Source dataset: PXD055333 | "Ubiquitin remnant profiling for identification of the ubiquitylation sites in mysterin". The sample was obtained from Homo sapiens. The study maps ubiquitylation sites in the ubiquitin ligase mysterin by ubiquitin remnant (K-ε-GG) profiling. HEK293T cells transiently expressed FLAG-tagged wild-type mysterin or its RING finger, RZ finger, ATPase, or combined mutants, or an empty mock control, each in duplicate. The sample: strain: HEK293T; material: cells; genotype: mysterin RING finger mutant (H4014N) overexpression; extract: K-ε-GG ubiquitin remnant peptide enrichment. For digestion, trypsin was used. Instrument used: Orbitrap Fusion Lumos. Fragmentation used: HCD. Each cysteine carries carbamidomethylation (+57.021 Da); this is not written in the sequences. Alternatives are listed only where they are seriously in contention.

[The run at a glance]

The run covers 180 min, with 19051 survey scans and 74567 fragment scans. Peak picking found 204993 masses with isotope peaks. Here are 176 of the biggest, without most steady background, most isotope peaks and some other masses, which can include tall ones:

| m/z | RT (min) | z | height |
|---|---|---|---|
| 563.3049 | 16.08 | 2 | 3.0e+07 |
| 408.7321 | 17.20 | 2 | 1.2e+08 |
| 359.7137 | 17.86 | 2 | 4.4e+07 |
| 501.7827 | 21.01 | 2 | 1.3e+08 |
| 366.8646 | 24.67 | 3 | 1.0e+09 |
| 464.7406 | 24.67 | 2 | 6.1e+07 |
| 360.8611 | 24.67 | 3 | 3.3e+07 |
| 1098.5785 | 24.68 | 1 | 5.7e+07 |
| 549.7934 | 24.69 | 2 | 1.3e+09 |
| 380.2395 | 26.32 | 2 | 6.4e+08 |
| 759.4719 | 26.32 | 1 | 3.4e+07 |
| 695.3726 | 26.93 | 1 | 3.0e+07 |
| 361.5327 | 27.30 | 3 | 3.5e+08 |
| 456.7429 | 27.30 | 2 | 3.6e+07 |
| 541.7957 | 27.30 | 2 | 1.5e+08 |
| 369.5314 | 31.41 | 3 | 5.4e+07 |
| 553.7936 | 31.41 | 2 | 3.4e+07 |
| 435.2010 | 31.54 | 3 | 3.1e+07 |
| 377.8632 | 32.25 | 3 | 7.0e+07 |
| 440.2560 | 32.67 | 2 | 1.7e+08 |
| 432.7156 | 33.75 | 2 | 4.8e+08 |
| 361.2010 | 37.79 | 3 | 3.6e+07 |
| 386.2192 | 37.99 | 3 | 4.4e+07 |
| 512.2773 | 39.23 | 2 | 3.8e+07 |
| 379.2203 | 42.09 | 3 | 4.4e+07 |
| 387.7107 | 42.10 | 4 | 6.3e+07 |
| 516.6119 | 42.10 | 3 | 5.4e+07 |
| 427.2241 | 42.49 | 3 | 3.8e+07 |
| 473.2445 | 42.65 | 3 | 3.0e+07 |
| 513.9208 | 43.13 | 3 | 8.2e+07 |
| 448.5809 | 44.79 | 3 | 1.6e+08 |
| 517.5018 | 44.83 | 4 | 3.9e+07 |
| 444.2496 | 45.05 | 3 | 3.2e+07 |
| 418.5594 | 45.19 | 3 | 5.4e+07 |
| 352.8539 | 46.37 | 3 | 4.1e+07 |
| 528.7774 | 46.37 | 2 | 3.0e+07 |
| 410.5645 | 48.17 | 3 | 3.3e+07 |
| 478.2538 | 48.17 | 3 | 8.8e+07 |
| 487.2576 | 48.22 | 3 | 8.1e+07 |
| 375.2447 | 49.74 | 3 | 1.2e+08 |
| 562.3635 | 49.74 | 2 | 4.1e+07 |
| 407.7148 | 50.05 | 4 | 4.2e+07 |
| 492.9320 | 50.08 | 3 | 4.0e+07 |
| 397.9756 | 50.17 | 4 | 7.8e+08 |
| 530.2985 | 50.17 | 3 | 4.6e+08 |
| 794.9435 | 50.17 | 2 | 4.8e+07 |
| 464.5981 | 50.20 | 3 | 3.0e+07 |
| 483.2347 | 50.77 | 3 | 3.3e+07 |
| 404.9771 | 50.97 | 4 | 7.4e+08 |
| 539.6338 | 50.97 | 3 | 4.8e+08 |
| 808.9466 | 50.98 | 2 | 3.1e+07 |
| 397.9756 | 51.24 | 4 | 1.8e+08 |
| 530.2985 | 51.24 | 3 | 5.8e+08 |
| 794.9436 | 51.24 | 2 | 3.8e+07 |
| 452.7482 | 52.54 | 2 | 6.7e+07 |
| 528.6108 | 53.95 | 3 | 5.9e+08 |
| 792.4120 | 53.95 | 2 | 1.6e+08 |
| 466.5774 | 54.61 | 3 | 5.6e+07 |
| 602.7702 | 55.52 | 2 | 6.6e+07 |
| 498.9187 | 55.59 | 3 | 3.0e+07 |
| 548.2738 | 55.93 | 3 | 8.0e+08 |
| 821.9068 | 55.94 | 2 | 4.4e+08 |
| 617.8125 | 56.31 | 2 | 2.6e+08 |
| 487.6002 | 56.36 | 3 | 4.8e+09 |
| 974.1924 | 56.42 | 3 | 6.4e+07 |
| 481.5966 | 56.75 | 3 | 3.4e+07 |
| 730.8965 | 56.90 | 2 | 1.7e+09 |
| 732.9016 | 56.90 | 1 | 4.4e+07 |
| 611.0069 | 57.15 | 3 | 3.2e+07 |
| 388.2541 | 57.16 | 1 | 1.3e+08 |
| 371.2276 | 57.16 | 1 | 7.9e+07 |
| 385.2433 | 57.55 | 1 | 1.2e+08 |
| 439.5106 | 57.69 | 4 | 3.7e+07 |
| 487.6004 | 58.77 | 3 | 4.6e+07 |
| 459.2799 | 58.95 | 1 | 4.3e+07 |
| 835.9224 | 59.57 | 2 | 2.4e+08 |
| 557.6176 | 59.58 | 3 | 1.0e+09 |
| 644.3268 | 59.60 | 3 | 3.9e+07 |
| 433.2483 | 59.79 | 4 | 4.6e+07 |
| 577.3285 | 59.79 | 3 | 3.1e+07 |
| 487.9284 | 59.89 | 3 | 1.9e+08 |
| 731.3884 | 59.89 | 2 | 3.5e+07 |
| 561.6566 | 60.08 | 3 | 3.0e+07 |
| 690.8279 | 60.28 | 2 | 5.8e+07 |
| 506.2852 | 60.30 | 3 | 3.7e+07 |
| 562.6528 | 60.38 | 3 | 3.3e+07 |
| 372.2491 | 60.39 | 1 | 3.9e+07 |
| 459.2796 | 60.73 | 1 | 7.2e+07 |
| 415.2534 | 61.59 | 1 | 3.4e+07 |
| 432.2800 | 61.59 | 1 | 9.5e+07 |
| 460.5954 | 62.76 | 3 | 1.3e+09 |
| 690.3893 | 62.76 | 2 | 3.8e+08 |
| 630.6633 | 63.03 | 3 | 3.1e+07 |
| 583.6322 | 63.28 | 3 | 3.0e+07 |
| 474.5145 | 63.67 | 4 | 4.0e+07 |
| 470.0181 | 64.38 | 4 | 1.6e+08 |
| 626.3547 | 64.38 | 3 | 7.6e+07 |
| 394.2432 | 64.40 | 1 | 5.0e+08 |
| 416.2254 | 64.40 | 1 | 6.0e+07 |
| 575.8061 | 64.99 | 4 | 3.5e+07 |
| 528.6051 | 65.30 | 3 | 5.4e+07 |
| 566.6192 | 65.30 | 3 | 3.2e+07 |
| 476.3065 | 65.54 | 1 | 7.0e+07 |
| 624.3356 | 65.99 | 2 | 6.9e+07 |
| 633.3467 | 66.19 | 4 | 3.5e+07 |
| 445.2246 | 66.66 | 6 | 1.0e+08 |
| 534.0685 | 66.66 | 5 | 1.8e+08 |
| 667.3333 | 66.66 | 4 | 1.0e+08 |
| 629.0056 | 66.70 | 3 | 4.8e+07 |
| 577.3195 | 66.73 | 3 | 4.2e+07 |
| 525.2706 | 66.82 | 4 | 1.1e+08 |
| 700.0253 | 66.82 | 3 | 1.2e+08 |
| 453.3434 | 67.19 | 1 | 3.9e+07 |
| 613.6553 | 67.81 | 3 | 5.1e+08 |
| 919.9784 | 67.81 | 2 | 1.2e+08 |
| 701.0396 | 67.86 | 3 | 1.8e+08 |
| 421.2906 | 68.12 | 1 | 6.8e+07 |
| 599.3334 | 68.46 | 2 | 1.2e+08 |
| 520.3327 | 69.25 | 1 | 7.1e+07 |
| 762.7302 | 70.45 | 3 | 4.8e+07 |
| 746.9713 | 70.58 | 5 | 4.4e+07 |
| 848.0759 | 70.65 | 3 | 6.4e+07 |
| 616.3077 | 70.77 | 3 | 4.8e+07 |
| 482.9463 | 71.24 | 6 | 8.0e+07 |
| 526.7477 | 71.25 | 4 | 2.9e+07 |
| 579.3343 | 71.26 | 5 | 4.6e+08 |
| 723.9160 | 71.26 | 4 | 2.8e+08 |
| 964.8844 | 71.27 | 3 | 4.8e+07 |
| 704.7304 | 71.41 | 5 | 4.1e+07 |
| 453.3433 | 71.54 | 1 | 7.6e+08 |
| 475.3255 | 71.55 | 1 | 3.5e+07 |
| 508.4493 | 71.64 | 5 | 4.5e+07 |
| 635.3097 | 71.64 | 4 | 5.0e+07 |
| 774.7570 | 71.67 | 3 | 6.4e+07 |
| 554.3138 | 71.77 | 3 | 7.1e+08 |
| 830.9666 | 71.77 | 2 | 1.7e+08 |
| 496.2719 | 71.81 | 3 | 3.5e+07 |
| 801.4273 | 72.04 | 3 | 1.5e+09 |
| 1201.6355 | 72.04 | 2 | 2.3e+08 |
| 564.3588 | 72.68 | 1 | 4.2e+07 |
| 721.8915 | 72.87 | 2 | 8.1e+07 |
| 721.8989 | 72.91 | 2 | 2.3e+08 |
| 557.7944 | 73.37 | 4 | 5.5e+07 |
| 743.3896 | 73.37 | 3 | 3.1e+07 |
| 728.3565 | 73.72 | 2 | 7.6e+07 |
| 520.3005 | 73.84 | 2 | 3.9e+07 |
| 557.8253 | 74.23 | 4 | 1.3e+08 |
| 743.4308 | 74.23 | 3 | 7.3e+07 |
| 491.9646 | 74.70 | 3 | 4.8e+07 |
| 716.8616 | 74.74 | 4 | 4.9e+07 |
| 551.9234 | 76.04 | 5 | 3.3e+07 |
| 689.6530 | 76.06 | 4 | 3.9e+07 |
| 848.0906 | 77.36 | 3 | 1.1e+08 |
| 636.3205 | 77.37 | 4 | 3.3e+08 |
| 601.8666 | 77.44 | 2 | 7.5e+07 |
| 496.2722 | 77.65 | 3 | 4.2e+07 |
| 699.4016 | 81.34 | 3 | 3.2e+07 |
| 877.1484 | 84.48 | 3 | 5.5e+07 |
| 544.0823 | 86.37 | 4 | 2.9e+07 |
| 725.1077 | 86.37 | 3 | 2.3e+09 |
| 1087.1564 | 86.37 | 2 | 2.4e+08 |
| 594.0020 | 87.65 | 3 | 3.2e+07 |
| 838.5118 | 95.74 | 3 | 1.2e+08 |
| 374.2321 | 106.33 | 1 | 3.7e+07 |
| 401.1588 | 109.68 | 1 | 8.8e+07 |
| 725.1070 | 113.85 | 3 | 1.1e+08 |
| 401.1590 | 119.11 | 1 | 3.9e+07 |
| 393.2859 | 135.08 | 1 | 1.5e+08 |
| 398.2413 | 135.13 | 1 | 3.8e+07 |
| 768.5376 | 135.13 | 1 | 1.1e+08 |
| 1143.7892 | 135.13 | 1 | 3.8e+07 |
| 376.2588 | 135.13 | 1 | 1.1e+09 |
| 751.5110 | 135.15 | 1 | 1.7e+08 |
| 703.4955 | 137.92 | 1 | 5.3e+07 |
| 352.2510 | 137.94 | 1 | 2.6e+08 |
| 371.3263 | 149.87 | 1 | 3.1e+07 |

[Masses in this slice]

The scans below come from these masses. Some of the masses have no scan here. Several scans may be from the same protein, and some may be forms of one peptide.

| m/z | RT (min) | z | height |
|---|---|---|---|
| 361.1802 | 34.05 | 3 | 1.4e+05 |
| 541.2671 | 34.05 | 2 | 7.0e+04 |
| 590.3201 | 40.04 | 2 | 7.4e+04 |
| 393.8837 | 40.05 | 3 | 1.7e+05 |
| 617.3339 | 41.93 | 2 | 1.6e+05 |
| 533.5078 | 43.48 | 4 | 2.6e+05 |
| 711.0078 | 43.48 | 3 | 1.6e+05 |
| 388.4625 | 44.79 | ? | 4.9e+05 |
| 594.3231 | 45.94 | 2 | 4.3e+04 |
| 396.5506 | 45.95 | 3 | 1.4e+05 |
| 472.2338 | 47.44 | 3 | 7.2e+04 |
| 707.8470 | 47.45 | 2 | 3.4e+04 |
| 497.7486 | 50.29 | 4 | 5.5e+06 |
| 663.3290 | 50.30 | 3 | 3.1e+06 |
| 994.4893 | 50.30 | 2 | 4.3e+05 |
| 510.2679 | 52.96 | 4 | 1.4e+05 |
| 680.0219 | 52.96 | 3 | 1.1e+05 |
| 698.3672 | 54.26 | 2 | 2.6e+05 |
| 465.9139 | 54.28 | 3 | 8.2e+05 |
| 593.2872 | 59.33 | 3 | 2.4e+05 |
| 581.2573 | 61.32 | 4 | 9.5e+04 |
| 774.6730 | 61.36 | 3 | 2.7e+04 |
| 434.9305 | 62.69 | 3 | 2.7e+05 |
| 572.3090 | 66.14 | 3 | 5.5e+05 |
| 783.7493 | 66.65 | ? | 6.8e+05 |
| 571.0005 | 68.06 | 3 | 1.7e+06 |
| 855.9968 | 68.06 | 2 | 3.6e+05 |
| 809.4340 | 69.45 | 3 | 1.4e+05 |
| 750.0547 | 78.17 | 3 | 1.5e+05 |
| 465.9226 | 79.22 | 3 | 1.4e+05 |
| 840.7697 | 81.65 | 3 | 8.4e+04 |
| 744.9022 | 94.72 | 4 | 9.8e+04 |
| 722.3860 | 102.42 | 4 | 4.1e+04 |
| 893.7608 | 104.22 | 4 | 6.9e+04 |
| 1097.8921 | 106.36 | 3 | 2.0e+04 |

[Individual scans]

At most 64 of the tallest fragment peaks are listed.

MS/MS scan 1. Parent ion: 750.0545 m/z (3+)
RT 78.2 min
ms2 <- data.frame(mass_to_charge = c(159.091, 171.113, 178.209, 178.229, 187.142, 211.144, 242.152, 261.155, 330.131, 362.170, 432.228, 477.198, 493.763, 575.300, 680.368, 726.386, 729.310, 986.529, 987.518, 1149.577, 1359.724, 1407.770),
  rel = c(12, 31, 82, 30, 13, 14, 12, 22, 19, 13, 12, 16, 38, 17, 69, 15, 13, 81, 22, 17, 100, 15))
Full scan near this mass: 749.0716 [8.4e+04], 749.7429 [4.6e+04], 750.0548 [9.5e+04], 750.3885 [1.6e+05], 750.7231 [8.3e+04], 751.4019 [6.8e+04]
Leading candidate: AVEDDVFIPLYPK(gg)SAVENK
Est. probability: 85%
Ion assignments: 261.155 is y2, 986.529 is y8, 493.763 is y8(2+), 1149.577 is y9, 575.300 is y9(2+), 1359.724 is y11, 680.368 is y11(2+), 171.113 is b2, 211.144 is int IP, 330.131 is int DDV, 362.170 is int DVF, 477.198 is int DDVF

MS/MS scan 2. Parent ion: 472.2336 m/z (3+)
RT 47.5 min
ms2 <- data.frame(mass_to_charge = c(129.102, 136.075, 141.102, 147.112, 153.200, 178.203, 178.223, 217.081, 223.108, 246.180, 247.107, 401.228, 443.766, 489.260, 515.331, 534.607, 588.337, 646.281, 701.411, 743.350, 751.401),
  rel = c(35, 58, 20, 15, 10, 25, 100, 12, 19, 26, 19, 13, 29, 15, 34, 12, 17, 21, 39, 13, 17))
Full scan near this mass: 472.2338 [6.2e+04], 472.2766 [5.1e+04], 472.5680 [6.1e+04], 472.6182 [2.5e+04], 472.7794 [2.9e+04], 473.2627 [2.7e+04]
Leading candidate: EYEK(gg)YVQDVK
Est. probability: 99%
Ion assignments: 147.112 is y1, 246.180 is y2, 489.260 is y4, 588.337 is y5, 751.401 is y6, 129.102 is y1-18, 646.281 is b4-18, 136.075 is immonium Y

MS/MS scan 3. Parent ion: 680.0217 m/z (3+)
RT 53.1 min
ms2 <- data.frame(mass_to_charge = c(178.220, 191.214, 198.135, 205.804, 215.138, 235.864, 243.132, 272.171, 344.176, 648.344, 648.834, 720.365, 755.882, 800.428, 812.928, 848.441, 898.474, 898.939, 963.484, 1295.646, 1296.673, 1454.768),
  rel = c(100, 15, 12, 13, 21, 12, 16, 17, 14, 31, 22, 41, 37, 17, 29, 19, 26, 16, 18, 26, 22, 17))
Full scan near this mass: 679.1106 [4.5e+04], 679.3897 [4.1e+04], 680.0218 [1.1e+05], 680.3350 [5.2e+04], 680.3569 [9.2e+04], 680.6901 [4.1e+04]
Leading candidate: IETALAGSPCLGHNK(gg)LSR
Est. probability: 90%
Ion assignments: 1295.646 is y10, 648.344 is y10(2+), 720.365 is y12(2+), 755.882 is y13(2+), 898.474 is y16(2+), 243.132 is b2, 344.176 is b3, 215.138 is a2

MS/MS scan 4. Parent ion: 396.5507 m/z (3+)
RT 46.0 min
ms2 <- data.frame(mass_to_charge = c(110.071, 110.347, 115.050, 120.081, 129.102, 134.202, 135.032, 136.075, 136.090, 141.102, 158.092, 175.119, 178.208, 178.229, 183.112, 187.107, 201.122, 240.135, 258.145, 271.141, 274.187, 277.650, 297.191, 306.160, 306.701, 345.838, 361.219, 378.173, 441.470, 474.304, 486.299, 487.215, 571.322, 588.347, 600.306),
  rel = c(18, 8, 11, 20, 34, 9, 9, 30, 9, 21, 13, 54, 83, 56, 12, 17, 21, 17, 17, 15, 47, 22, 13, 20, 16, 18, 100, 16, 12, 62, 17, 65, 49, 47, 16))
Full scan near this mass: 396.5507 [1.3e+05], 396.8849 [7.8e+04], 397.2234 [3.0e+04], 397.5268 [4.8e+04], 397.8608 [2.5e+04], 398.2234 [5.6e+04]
Leading candidate: K(gg)EDINLSVR
Est. probability: 99%
Ion assignments: 175.119 is y1, 274.187 is y2, 361.219 is y3, 474.304 is y4, 588.347 is y5, 487.215 is b3, 158.092 is y1-17, 571.322 is y5-17, 183.112 is int LS-18, 187.107 is int SV, 201.122 is int LS

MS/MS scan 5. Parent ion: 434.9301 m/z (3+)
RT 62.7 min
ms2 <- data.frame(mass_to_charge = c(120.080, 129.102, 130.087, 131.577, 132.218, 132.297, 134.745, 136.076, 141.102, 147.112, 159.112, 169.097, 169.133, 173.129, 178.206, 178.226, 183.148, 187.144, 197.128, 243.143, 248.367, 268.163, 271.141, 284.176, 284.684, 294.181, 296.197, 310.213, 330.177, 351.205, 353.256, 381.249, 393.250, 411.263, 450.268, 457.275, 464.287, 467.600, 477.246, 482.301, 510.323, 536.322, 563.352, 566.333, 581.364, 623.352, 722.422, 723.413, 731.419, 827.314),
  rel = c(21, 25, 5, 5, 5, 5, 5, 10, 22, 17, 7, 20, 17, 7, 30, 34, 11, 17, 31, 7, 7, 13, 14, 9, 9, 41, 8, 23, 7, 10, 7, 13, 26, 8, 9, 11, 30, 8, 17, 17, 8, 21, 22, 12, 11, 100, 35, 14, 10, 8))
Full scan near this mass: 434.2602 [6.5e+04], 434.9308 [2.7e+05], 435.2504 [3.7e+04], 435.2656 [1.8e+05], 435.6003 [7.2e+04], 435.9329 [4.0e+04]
Leading candidate: APVLTVVSK(gg)FK
Est. probability: 99%
Ion assignments: 147.112 is y1, 294.181 is y2, 536.322 is y3, 623.352 is y4, 722.422 is y5, 169.097 is b2, 268.163 is b3, 381.249 is b4, 482.301 is b5, 581.364 is b6, 129.102 is y1-18, 130.087 is y1-17, 464.287 is b5-18, 563.352 is b6-18, 141.102 is a2, 353.256 is a4, 169.133 is int PV-28, 197.128 is int PV, 310.213 is int PVL, 330.177 is int SK(gg), 411.263 is int PVLT, 477.246 is int SK(gg)F, 120.080 is immonium F

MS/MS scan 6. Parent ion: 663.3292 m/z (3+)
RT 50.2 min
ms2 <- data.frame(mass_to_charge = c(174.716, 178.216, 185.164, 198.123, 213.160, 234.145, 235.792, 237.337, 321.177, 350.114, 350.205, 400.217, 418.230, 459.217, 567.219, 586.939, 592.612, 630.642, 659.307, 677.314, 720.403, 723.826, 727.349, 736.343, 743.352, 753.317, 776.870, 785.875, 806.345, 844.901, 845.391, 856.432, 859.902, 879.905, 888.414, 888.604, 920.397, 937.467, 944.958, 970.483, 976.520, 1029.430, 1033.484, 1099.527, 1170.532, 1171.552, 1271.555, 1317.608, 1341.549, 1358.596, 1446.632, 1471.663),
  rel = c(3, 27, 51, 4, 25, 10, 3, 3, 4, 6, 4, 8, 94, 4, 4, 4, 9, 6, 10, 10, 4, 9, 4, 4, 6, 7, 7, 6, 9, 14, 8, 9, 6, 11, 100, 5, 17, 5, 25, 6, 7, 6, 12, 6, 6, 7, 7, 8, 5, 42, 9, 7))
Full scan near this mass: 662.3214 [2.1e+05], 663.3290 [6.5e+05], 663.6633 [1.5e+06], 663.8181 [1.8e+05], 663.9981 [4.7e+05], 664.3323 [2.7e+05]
Leading candidate: VLSK(gg)EFHLNESGDPSSK
Est. probability: 99%
Ion assignments: 234.145 is y2, 321.177 is y3, 418.230 is y4, 677.314 is y7, 806.345 is y8, 920.397 is y9, 1033.484 is y10, 1170.532 is y11, 1317.608 is y12, 659.307 is y12(2+), 1446.632 is y13, 723.826 is y13(2+), 844.901 is y14(2+), 888.414 is y15(2+), 592.612 is y15(3+), 944.958 is y16(2+), 213.160 is b2, 785.875 is b13(2+), 400.217 is y4-18, 879.905 is y15-17(2+), 776.870 is b13-18(2+), 185.164 is a2, 459.217 is int SK(gg)E

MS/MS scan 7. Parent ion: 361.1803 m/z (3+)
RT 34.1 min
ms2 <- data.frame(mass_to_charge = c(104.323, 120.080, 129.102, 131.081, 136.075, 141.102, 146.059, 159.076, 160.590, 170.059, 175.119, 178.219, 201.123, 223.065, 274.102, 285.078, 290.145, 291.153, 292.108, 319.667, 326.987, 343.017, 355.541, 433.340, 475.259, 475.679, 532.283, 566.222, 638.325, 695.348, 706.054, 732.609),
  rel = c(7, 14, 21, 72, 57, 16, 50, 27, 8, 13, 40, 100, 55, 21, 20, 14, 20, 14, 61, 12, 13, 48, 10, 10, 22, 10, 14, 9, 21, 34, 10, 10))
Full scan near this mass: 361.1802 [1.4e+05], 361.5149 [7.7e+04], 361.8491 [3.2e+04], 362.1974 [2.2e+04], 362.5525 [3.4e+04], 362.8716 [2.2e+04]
Leading candidate: SADLYK(gg)DR
Est. probability: 99%
Ion assignments: 175.119 is y1, 290.145 is y2, 532.283 is y3, 695.348 is y4, 159.076 is b2, 274.102 is b3, 131.081 is a2, 136.075 is immonium Y

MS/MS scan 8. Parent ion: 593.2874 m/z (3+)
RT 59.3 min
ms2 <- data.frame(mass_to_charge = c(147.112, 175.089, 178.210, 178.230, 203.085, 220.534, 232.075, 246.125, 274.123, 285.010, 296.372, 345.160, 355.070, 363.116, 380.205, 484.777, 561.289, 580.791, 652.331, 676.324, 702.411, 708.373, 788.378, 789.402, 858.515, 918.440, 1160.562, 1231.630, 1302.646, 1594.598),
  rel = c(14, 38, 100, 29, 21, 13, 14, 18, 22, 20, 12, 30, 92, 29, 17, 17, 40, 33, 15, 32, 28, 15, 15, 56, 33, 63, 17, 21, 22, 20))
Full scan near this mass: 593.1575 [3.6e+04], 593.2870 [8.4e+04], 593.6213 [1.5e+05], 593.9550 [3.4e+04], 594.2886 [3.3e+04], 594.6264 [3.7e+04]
Leading candidate: MACLAAK(gg)ELDGVEEK
Est. probability: 99%
Ion assignments: 147.112 is y1, 561.289 is y5, 676.324 is y6, 789.402 is y7, 918.440 is y8, 1160.562 is y9, 580.791 is y9(2+), 1231.630 is y10, 1302.646 is y11, 708.373 is y12(2+), 788.378 is y13(2+), 203.085 is b2, 363.116 is b3, 175.089 is a2, 232.075 is int AC, 274.123 is int CL, 345.160 is int ACL

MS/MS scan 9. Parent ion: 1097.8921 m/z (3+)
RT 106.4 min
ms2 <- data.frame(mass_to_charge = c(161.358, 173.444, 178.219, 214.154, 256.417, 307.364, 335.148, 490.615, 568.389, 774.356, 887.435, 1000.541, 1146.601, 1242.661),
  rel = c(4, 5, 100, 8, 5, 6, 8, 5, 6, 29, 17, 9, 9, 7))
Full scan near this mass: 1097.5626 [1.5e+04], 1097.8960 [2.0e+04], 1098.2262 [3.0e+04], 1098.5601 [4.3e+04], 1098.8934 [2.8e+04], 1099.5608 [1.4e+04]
Leading candidate: QILVGDIGDTVEDPYTSFVK(gg)LLPLNDCR
Est. probability: 60%
Ion assignments: 335.148 is y2, 774.356 is y6, 887.435 is y7, 1000.541 is y8, 1242.661 is y9, 214.154 is a2

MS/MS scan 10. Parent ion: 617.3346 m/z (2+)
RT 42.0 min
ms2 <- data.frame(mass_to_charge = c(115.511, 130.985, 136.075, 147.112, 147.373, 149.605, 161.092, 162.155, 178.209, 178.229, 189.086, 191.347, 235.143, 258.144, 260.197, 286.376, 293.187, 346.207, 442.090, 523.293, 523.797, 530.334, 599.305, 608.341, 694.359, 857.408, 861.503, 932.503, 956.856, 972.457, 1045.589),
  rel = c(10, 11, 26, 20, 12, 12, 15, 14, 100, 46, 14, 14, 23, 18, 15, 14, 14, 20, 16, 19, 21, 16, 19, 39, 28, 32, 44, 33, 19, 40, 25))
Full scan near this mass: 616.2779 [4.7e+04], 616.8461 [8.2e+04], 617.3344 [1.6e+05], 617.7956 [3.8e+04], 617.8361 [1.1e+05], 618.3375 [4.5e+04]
Leading candidate: TSLCK(gg)ALAQK
Est. probability: 99%
Ion assignments: 147.112 is y1, 346.207 is y3, 530.334 is y5, 932.503 is y7, 1045.589 is y8, 523.293 is y8(2+), 189.086 is b2, 258.144 is y2-17, 161.092 is a2, 523.797 is y8(2+) M+1

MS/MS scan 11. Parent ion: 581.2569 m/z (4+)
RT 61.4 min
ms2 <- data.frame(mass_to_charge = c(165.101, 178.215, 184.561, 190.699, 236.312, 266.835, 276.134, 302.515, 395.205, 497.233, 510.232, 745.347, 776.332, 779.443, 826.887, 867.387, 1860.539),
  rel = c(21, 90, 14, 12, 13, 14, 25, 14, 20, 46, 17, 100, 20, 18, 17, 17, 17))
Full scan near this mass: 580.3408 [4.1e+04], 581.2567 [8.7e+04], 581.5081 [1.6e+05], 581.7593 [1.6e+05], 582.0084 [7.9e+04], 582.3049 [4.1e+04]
Leading candidate: FQFSCYPK(gg)CTLHEDYGR
Est. probability: 90%
Ion assignments: 395.205 is y3, 776.332 is y6, 745.347 is y11(2+), 497.233 is y11(3+), 276.134 is b2, 510.232 is b4

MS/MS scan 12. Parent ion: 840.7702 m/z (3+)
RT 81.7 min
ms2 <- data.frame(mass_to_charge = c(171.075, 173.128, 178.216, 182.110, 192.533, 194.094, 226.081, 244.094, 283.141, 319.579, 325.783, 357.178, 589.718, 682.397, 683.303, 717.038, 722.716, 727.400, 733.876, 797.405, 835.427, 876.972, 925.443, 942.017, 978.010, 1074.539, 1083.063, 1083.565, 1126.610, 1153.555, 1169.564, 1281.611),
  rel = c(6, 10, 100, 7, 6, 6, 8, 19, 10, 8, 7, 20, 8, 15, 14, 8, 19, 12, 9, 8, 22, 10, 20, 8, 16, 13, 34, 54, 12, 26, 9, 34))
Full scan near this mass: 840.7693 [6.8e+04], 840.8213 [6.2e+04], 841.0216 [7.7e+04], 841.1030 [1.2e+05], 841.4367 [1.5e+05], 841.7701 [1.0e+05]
Leading candidate: KQELEVLTANIQDLK(gg)EEYSR
Est. probability: 90%
Ion assignments: 683.303 is y5, 925.443 is y6, 1153.555 is y8, 1281.611 is y9, 727.400 is b6, 1126.610 is b10, 357.178 is int IQD

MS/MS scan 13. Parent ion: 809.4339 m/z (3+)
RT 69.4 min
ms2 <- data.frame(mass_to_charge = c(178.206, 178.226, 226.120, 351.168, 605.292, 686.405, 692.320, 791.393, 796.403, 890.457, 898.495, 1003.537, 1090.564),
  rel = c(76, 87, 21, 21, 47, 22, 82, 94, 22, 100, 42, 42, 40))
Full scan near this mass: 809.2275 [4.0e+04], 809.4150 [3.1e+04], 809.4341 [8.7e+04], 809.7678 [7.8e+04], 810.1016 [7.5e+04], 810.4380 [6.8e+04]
Leading candidate: NVK(gg)SLIEPVNQSIVVSGESGAGK
Est. probability: 90%
Ion assignments: 605.292 is y7, 692.320 is y8, 791.393 is y9, 890.457 is y10, 1003.537 is y11, 1090.564 is y12, 898.495 is b7

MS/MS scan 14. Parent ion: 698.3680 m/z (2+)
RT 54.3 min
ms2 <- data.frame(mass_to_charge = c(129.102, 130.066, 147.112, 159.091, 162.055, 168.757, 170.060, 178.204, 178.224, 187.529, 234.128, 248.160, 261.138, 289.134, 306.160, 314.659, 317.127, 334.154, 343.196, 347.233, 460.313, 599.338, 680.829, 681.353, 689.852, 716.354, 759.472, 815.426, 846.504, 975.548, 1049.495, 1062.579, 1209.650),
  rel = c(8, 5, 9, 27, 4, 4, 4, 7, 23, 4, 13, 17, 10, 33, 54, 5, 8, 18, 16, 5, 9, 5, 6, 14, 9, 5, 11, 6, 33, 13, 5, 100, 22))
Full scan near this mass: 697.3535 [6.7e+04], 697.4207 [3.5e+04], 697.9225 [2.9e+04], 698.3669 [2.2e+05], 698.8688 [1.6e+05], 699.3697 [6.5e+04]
Leading candidate: WFSESGK(gg)LVTK
Est. probability: 99%
Ion assignments: 147.112 is y1, 248.160 is y2, 347.233 is y3, 460.313 is y4, 759.472 is y6, 846.504 is y7, 975.548 is y8, 1062.579 is y9, 1209.650 is y10, 334.154 is b2, 1049.495 is b8, 129.102 is y1-18, 306.160 is a2, 689.852 is p-17(2+), 159.091 is immonium W

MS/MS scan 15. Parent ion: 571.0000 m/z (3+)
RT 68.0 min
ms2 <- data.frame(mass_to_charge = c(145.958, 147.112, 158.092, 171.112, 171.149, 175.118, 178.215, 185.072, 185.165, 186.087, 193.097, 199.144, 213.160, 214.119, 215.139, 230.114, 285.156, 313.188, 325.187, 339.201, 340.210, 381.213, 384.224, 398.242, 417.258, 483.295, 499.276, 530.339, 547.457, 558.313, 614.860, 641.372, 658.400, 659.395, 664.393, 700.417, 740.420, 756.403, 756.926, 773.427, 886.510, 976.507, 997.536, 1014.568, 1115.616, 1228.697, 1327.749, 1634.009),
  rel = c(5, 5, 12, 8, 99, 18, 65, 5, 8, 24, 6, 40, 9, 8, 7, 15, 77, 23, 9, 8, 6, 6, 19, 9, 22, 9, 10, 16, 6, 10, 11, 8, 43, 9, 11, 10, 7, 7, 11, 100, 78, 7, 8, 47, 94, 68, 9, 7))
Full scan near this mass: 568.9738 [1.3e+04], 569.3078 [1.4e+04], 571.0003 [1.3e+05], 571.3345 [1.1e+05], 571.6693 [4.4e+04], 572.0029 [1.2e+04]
Leading candidate: VVNAVLTQIDQIK(gg)R
Est. probability: 99%
Ion assignments: 175.118 is y1, 417.258 is y2, 530.339 is y3, 658.400 is y4, 773.427 is y5, 886.510 is y6, 1014.568 is y7, 1115.616 is y8, 558.313 is y8(2+), 1228.697 is y9, 614.860 is y9(2+), 1327.749 is y10, 664.393 is y10(2+), 756.926 is y12(2+), 199.144 is b2, 313.188 is b3, 384.224 is b4, 483.295 is b5, 158.092 is y1-17, 641.372 is y4-17, 756.403 is y5-17, 997.536 is y7-17, 499.276 is y7-17(2+), 171.149 is a2, 171.112 is int AV, 185.165 is int VL-28, 186.087 is int NA, 213.160 is int VL, 214.119 is int VN, 215.139 is int LT, 230.114 is int TQ, 285.156 is int VNA, 398.242 is int NAVL

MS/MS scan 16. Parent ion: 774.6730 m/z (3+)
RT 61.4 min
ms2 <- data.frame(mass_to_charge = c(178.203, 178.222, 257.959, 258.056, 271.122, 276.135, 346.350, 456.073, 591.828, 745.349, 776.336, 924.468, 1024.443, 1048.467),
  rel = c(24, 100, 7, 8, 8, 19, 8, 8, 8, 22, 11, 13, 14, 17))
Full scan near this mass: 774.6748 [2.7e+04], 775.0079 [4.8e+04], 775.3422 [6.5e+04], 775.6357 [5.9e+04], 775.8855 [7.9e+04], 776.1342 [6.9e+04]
The same neutral mass as scan 11, in a different charge state and at about the same time. Recurring here: scan 11's b2, y6 and y11(2+).
Leading candidate: FQFSCYPK(gg)CTLHEDYGR
Est. probability: 60%
Ion assignments: 776.336 is y6, 745.349 is y11(2+), 276.135 is b2

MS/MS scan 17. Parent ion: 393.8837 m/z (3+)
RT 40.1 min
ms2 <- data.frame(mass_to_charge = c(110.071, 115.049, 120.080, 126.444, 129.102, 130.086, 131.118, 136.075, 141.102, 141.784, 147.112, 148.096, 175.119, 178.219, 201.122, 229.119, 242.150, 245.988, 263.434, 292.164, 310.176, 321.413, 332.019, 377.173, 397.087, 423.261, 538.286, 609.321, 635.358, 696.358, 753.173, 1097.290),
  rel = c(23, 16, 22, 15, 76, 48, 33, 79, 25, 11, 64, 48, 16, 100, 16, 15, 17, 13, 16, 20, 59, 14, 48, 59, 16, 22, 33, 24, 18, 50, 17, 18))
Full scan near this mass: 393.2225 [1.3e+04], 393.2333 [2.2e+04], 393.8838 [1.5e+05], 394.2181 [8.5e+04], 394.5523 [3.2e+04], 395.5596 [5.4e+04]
Leading candidate: LQK(gg)SADLYK
Est. probability: 99%
Ion assignments: 147.112 is y1, 310.176 is y2, 423.261 is y3, 538.286 is y4, 609.321 is y5, 696.358 is y6, 242.150 is b2, 129.102 is y1-18, 130.086 is y1-17, 292.164 is y2-18, 136.075 is immonium Y

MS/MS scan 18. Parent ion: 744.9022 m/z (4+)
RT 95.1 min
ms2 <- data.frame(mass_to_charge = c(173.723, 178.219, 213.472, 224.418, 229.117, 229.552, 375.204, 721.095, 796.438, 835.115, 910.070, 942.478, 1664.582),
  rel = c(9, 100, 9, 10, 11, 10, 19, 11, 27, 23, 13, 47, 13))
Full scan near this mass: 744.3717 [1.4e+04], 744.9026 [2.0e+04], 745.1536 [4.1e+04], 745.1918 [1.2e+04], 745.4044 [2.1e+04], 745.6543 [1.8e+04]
Leading candidate: FINVPPQIALPMYQQLQK(gg)ELAGAHR
Est. probability: 60%
Ion assignments: 942.478 is y15(2+), 835.115 is y21(3+), 375.204 is b3, 796.438 is b7

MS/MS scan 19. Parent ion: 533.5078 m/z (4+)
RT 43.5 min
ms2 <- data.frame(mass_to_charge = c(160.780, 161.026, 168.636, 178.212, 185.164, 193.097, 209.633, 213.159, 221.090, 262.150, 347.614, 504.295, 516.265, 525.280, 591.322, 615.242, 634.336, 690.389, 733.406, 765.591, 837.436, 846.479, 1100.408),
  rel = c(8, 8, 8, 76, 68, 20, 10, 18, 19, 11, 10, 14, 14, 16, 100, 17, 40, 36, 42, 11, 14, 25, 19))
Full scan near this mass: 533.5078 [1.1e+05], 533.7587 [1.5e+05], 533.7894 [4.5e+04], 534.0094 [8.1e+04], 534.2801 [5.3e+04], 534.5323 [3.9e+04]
Leading candidate: VILEEHSTCENEVSK(gg)SR
Est. probability: 90%
Ion assignments: 262.150 is y2, 504.295 is y3, 591.322 is y4, 690.389 is y5, 213.159 is b2, 185.164 is a2

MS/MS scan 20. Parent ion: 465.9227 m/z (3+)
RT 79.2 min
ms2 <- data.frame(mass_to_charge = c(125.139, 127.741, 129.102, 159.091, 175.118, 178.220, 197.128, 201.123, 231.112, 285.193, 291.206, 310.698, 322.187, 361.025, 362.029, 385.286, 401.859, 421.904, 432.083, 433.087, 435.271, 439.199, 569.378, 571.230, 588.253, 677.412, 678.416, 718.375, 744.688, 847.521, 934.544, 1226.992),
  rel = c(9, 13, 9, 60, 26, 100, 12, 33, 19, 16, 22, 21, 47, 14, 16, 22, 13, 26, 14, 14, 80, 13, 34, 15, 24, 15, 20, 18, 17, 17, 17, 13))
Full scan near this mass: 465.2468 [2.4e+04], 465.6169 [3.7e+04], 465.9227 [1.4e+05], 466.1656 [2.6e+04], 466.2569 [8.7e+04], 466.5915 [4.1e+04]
Leading candidate: QFWSGLK(gg)LFR
Est. probability: 99%
Ion assignments: 175.118 is y1, 322.187 is y2, 435.271 is y3, 677.412 is y4, 847.521 is y6, 934.544 is y7, 588.253 is b5-18, 159.091 is immonium W

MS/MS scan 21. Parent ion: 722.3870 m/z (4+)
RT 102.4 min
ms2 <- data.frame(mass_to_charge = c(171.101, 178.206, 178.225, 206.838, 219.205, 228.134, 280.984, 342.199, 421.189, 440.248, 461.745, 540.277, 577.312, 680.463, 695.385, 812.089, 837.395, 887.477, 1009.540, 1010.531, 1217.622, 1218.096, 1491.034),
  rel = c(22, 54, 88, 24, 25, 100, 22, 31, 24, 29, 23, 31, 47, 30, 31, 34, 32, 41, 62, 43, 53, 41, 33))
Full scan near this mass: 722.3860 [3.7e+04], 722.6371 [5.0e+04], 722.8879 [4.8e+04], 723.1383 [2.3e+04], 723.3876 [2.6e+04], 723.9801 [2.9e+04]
Leading candidate: VQLIDWNPLKLESTGLK(gg)EMPWFK
Est. probability: 50%
Next best: VQLIDWNPLK(gg)LESTGLKEMPWFK (prob. 10%)
Localization is not certain.
Ion assignments (first sequence): 577.312 is y4, 837.395 is y6, 1009.540 is y16(2+), 228.134 is b2, 342.199 is int LID

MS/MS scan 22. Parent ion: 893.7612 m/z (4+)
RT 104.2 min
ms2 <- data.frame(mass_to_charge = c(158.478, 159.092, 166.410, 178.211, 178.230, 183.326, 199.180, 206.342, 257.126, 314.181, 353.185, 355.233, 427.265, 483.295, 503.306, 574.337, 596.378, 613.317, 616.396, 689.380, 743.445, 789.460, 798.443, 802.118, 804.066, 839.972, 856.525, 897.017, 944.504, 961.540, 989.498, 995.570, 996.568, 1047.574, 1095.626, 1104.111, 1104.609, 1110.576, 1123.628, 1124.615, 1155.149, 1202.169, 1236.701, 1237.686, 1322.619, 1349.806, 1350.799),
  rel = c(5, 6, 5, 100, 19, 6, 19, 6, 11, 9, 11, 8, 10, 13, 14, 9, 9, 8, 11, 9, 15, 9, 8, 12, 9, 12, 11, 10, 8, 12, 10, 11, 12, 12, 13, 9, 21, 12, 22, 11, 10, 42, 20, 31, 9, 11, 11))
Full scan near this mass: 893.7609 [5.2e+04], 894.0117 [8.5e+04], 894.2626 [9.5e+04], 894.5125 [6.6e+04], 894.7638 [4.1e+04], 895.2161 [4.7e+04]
Leading candidate: LLQQLFLK(gg)APVNTAELTDLLIQQNHIGSVIK
Est. probability: 99%
Ion assignments: 616.396 is y6, 995.570 is y9, 1123.628 is y10, 1236.701 is y11, 1349.806 is y12, 789.460 is y14(2+), 839.972 is y15(2+), 996.568 is y18(2+), 1104.111 is y20(2+), 1202.169 is y22(2+), 1237.686 is y23(2+), 355.233 is b3, 483.295 is b4, 596.378 is b5, 743.445 is b6, 856.525 is b7, 199.180 is a2, 257.126 is int QQ, 314.181 is int K(gg)A, 427.265 is int LK(gg)A, 574.337 is int FLK(gg)A, 1104.609 is y20(2+) M+1, 1350.799 is y12 M+1

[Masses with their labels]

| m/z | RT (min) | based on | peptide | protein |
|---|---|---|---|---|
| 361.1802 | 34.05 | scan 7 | SADLYK(gg)DR | SPC25 |
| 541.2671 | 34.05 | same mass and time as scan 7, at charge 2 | SADLYK(gg)DR | SPC25 |
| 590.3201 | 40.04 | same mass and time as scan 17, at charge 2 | LQK(gg)SADLYK | SPC25 |
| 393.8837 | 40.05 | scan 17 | LQK(gg)SADLYK | SPC25 |
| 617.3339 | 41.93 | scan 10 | TSLCK(gg)ALAQK | TRIP13 |
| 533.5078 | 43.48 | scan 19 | VILEEHSTCENEVSK(gg)SR | GCFC2 |
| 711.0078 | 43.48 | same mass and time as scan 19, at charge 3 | VILEEHSTCENEVSK(gg)SR | GCFC2 |
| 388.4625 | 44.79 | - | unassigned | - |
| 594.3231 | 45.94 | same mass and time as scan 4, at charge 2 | K(gg)EDINLSVR | TRIP13 |
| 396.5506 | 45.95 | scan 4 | K(gg)EDINLSVR | TRIP13 |
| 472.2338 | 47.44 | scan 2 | EYEK(gg)YVQDVK | GCFC2 |
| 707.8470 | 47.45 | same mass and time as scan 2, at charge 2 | EYEK(gg)YVQDVK | GCFC2 |
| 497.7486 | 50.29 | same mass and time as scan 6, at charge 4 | VLSK(gg)EFHLNESGDPSSK | SET |
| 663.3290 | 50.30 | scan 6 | VLSK(gg)EFHLNESGDPSSK | SET |
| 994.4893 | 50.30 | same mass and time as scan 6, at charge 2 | VLSK(gg)EFHLNESGDPSSK | SET |
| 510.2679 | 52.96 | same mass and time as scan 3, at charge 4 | IETALAGSPCLGHNK(gg)LSR | MYO19 |
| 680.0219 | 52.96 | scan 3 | IETALAGSPCLGHNK(gg)LSR | MYO19 |
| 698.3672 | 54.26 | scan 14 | WFSESGK(gg)LVTK | TRIP13 |
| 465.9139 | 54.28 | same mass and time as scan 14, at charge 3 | WFSESGK(gg)LVTK | TRIP13 |
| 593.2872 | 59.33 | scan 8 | MACLAAK(gg)ELDGVEEK | MYO19 |
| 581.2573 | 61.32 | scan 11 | FQFSCYPK(gg)CTLHEDYGR | LZTR1 |
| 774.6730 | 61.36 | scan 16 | FQFSCYPK(gg)CTLHEDYGR (uncertain) | LZTR1, if the peptide is right |
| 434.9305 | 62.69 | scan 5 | APVLTVVSK(gg)FK | MYO19 |
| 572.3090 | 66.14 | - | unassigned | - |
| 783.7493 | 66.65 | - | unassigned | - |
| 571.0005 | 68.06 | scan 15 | VVNAVLTQIDQIK(gg)R | TRIP13 |
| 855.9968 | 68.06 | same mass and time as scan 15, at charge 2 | VVNAVLTQIDQIK(gg)R | TRIP13 |
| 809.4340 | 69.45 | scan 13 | NVK(gg)SLIEPVNQSIVVSGESGAGK | MYO19 |
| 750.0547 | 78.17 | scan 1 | AVEDDVFIPLYPK(gg)SAVENK | GCFC2 |
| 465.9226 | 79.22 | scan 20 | QFWSGLK(gg)LFR | GCFC2 |
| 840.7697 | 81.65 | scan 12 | KQELEVLTANIQDLK(gg)EEYSR | SPC25 |
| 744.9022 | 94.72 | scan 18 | FINVPPQIALPMYQQLQK(gg)ELAGAHR (uncertain) | BCCIP, if the peptide is right |
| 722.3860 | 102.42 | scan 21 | VQLIDWNPLKLESTGLK(gg)EMPWFK (uncertain) | GCFC2, if the peptide is right |
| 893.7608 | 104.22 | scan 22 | LLQQLFLK(gg)APVNTAELTDLLIQQNHIGSVIK | BCCIP |
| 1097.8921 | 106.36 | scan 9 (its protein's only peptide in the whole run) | QILVGDIGDTVEDPYTSFVK(gg)LLPLNDCR (uncertain) | CFL2, if the peptide is right (rests on one peptide) |

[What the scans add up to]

- Scans 1, 2, 19 and 20: 4 peptides of Intron Large complex component GCFC2 (GCFC2, P16383). These scans cover residues 292-301, 587-603, 617-635 and 646-655 of its 781 residues. Scan 21 may belong here too.
- Scans 3, 5, 8 and 13: 4 peptides of Unconventional myosin-XIX (MYO19, Q96H55). These scans cover residues 116-138, 506-523, 589-599 and 824-838 of its 970 residues.
- Scans 4, 10, 14 and 15: 4 peptides of Pachytene checkpoint protein 2 homolog (TRIP13, Q15645). These scans cover residues 35-43, 186-195, 221-231 and 276-289 of its 432 residues.
- Scans 7, 12 and 17: 3 peptides of Kinetochore protein Spc25 (SPC25, Q9HBM1). These scans cover residues 93-112 and 131-141 of its 224 residues.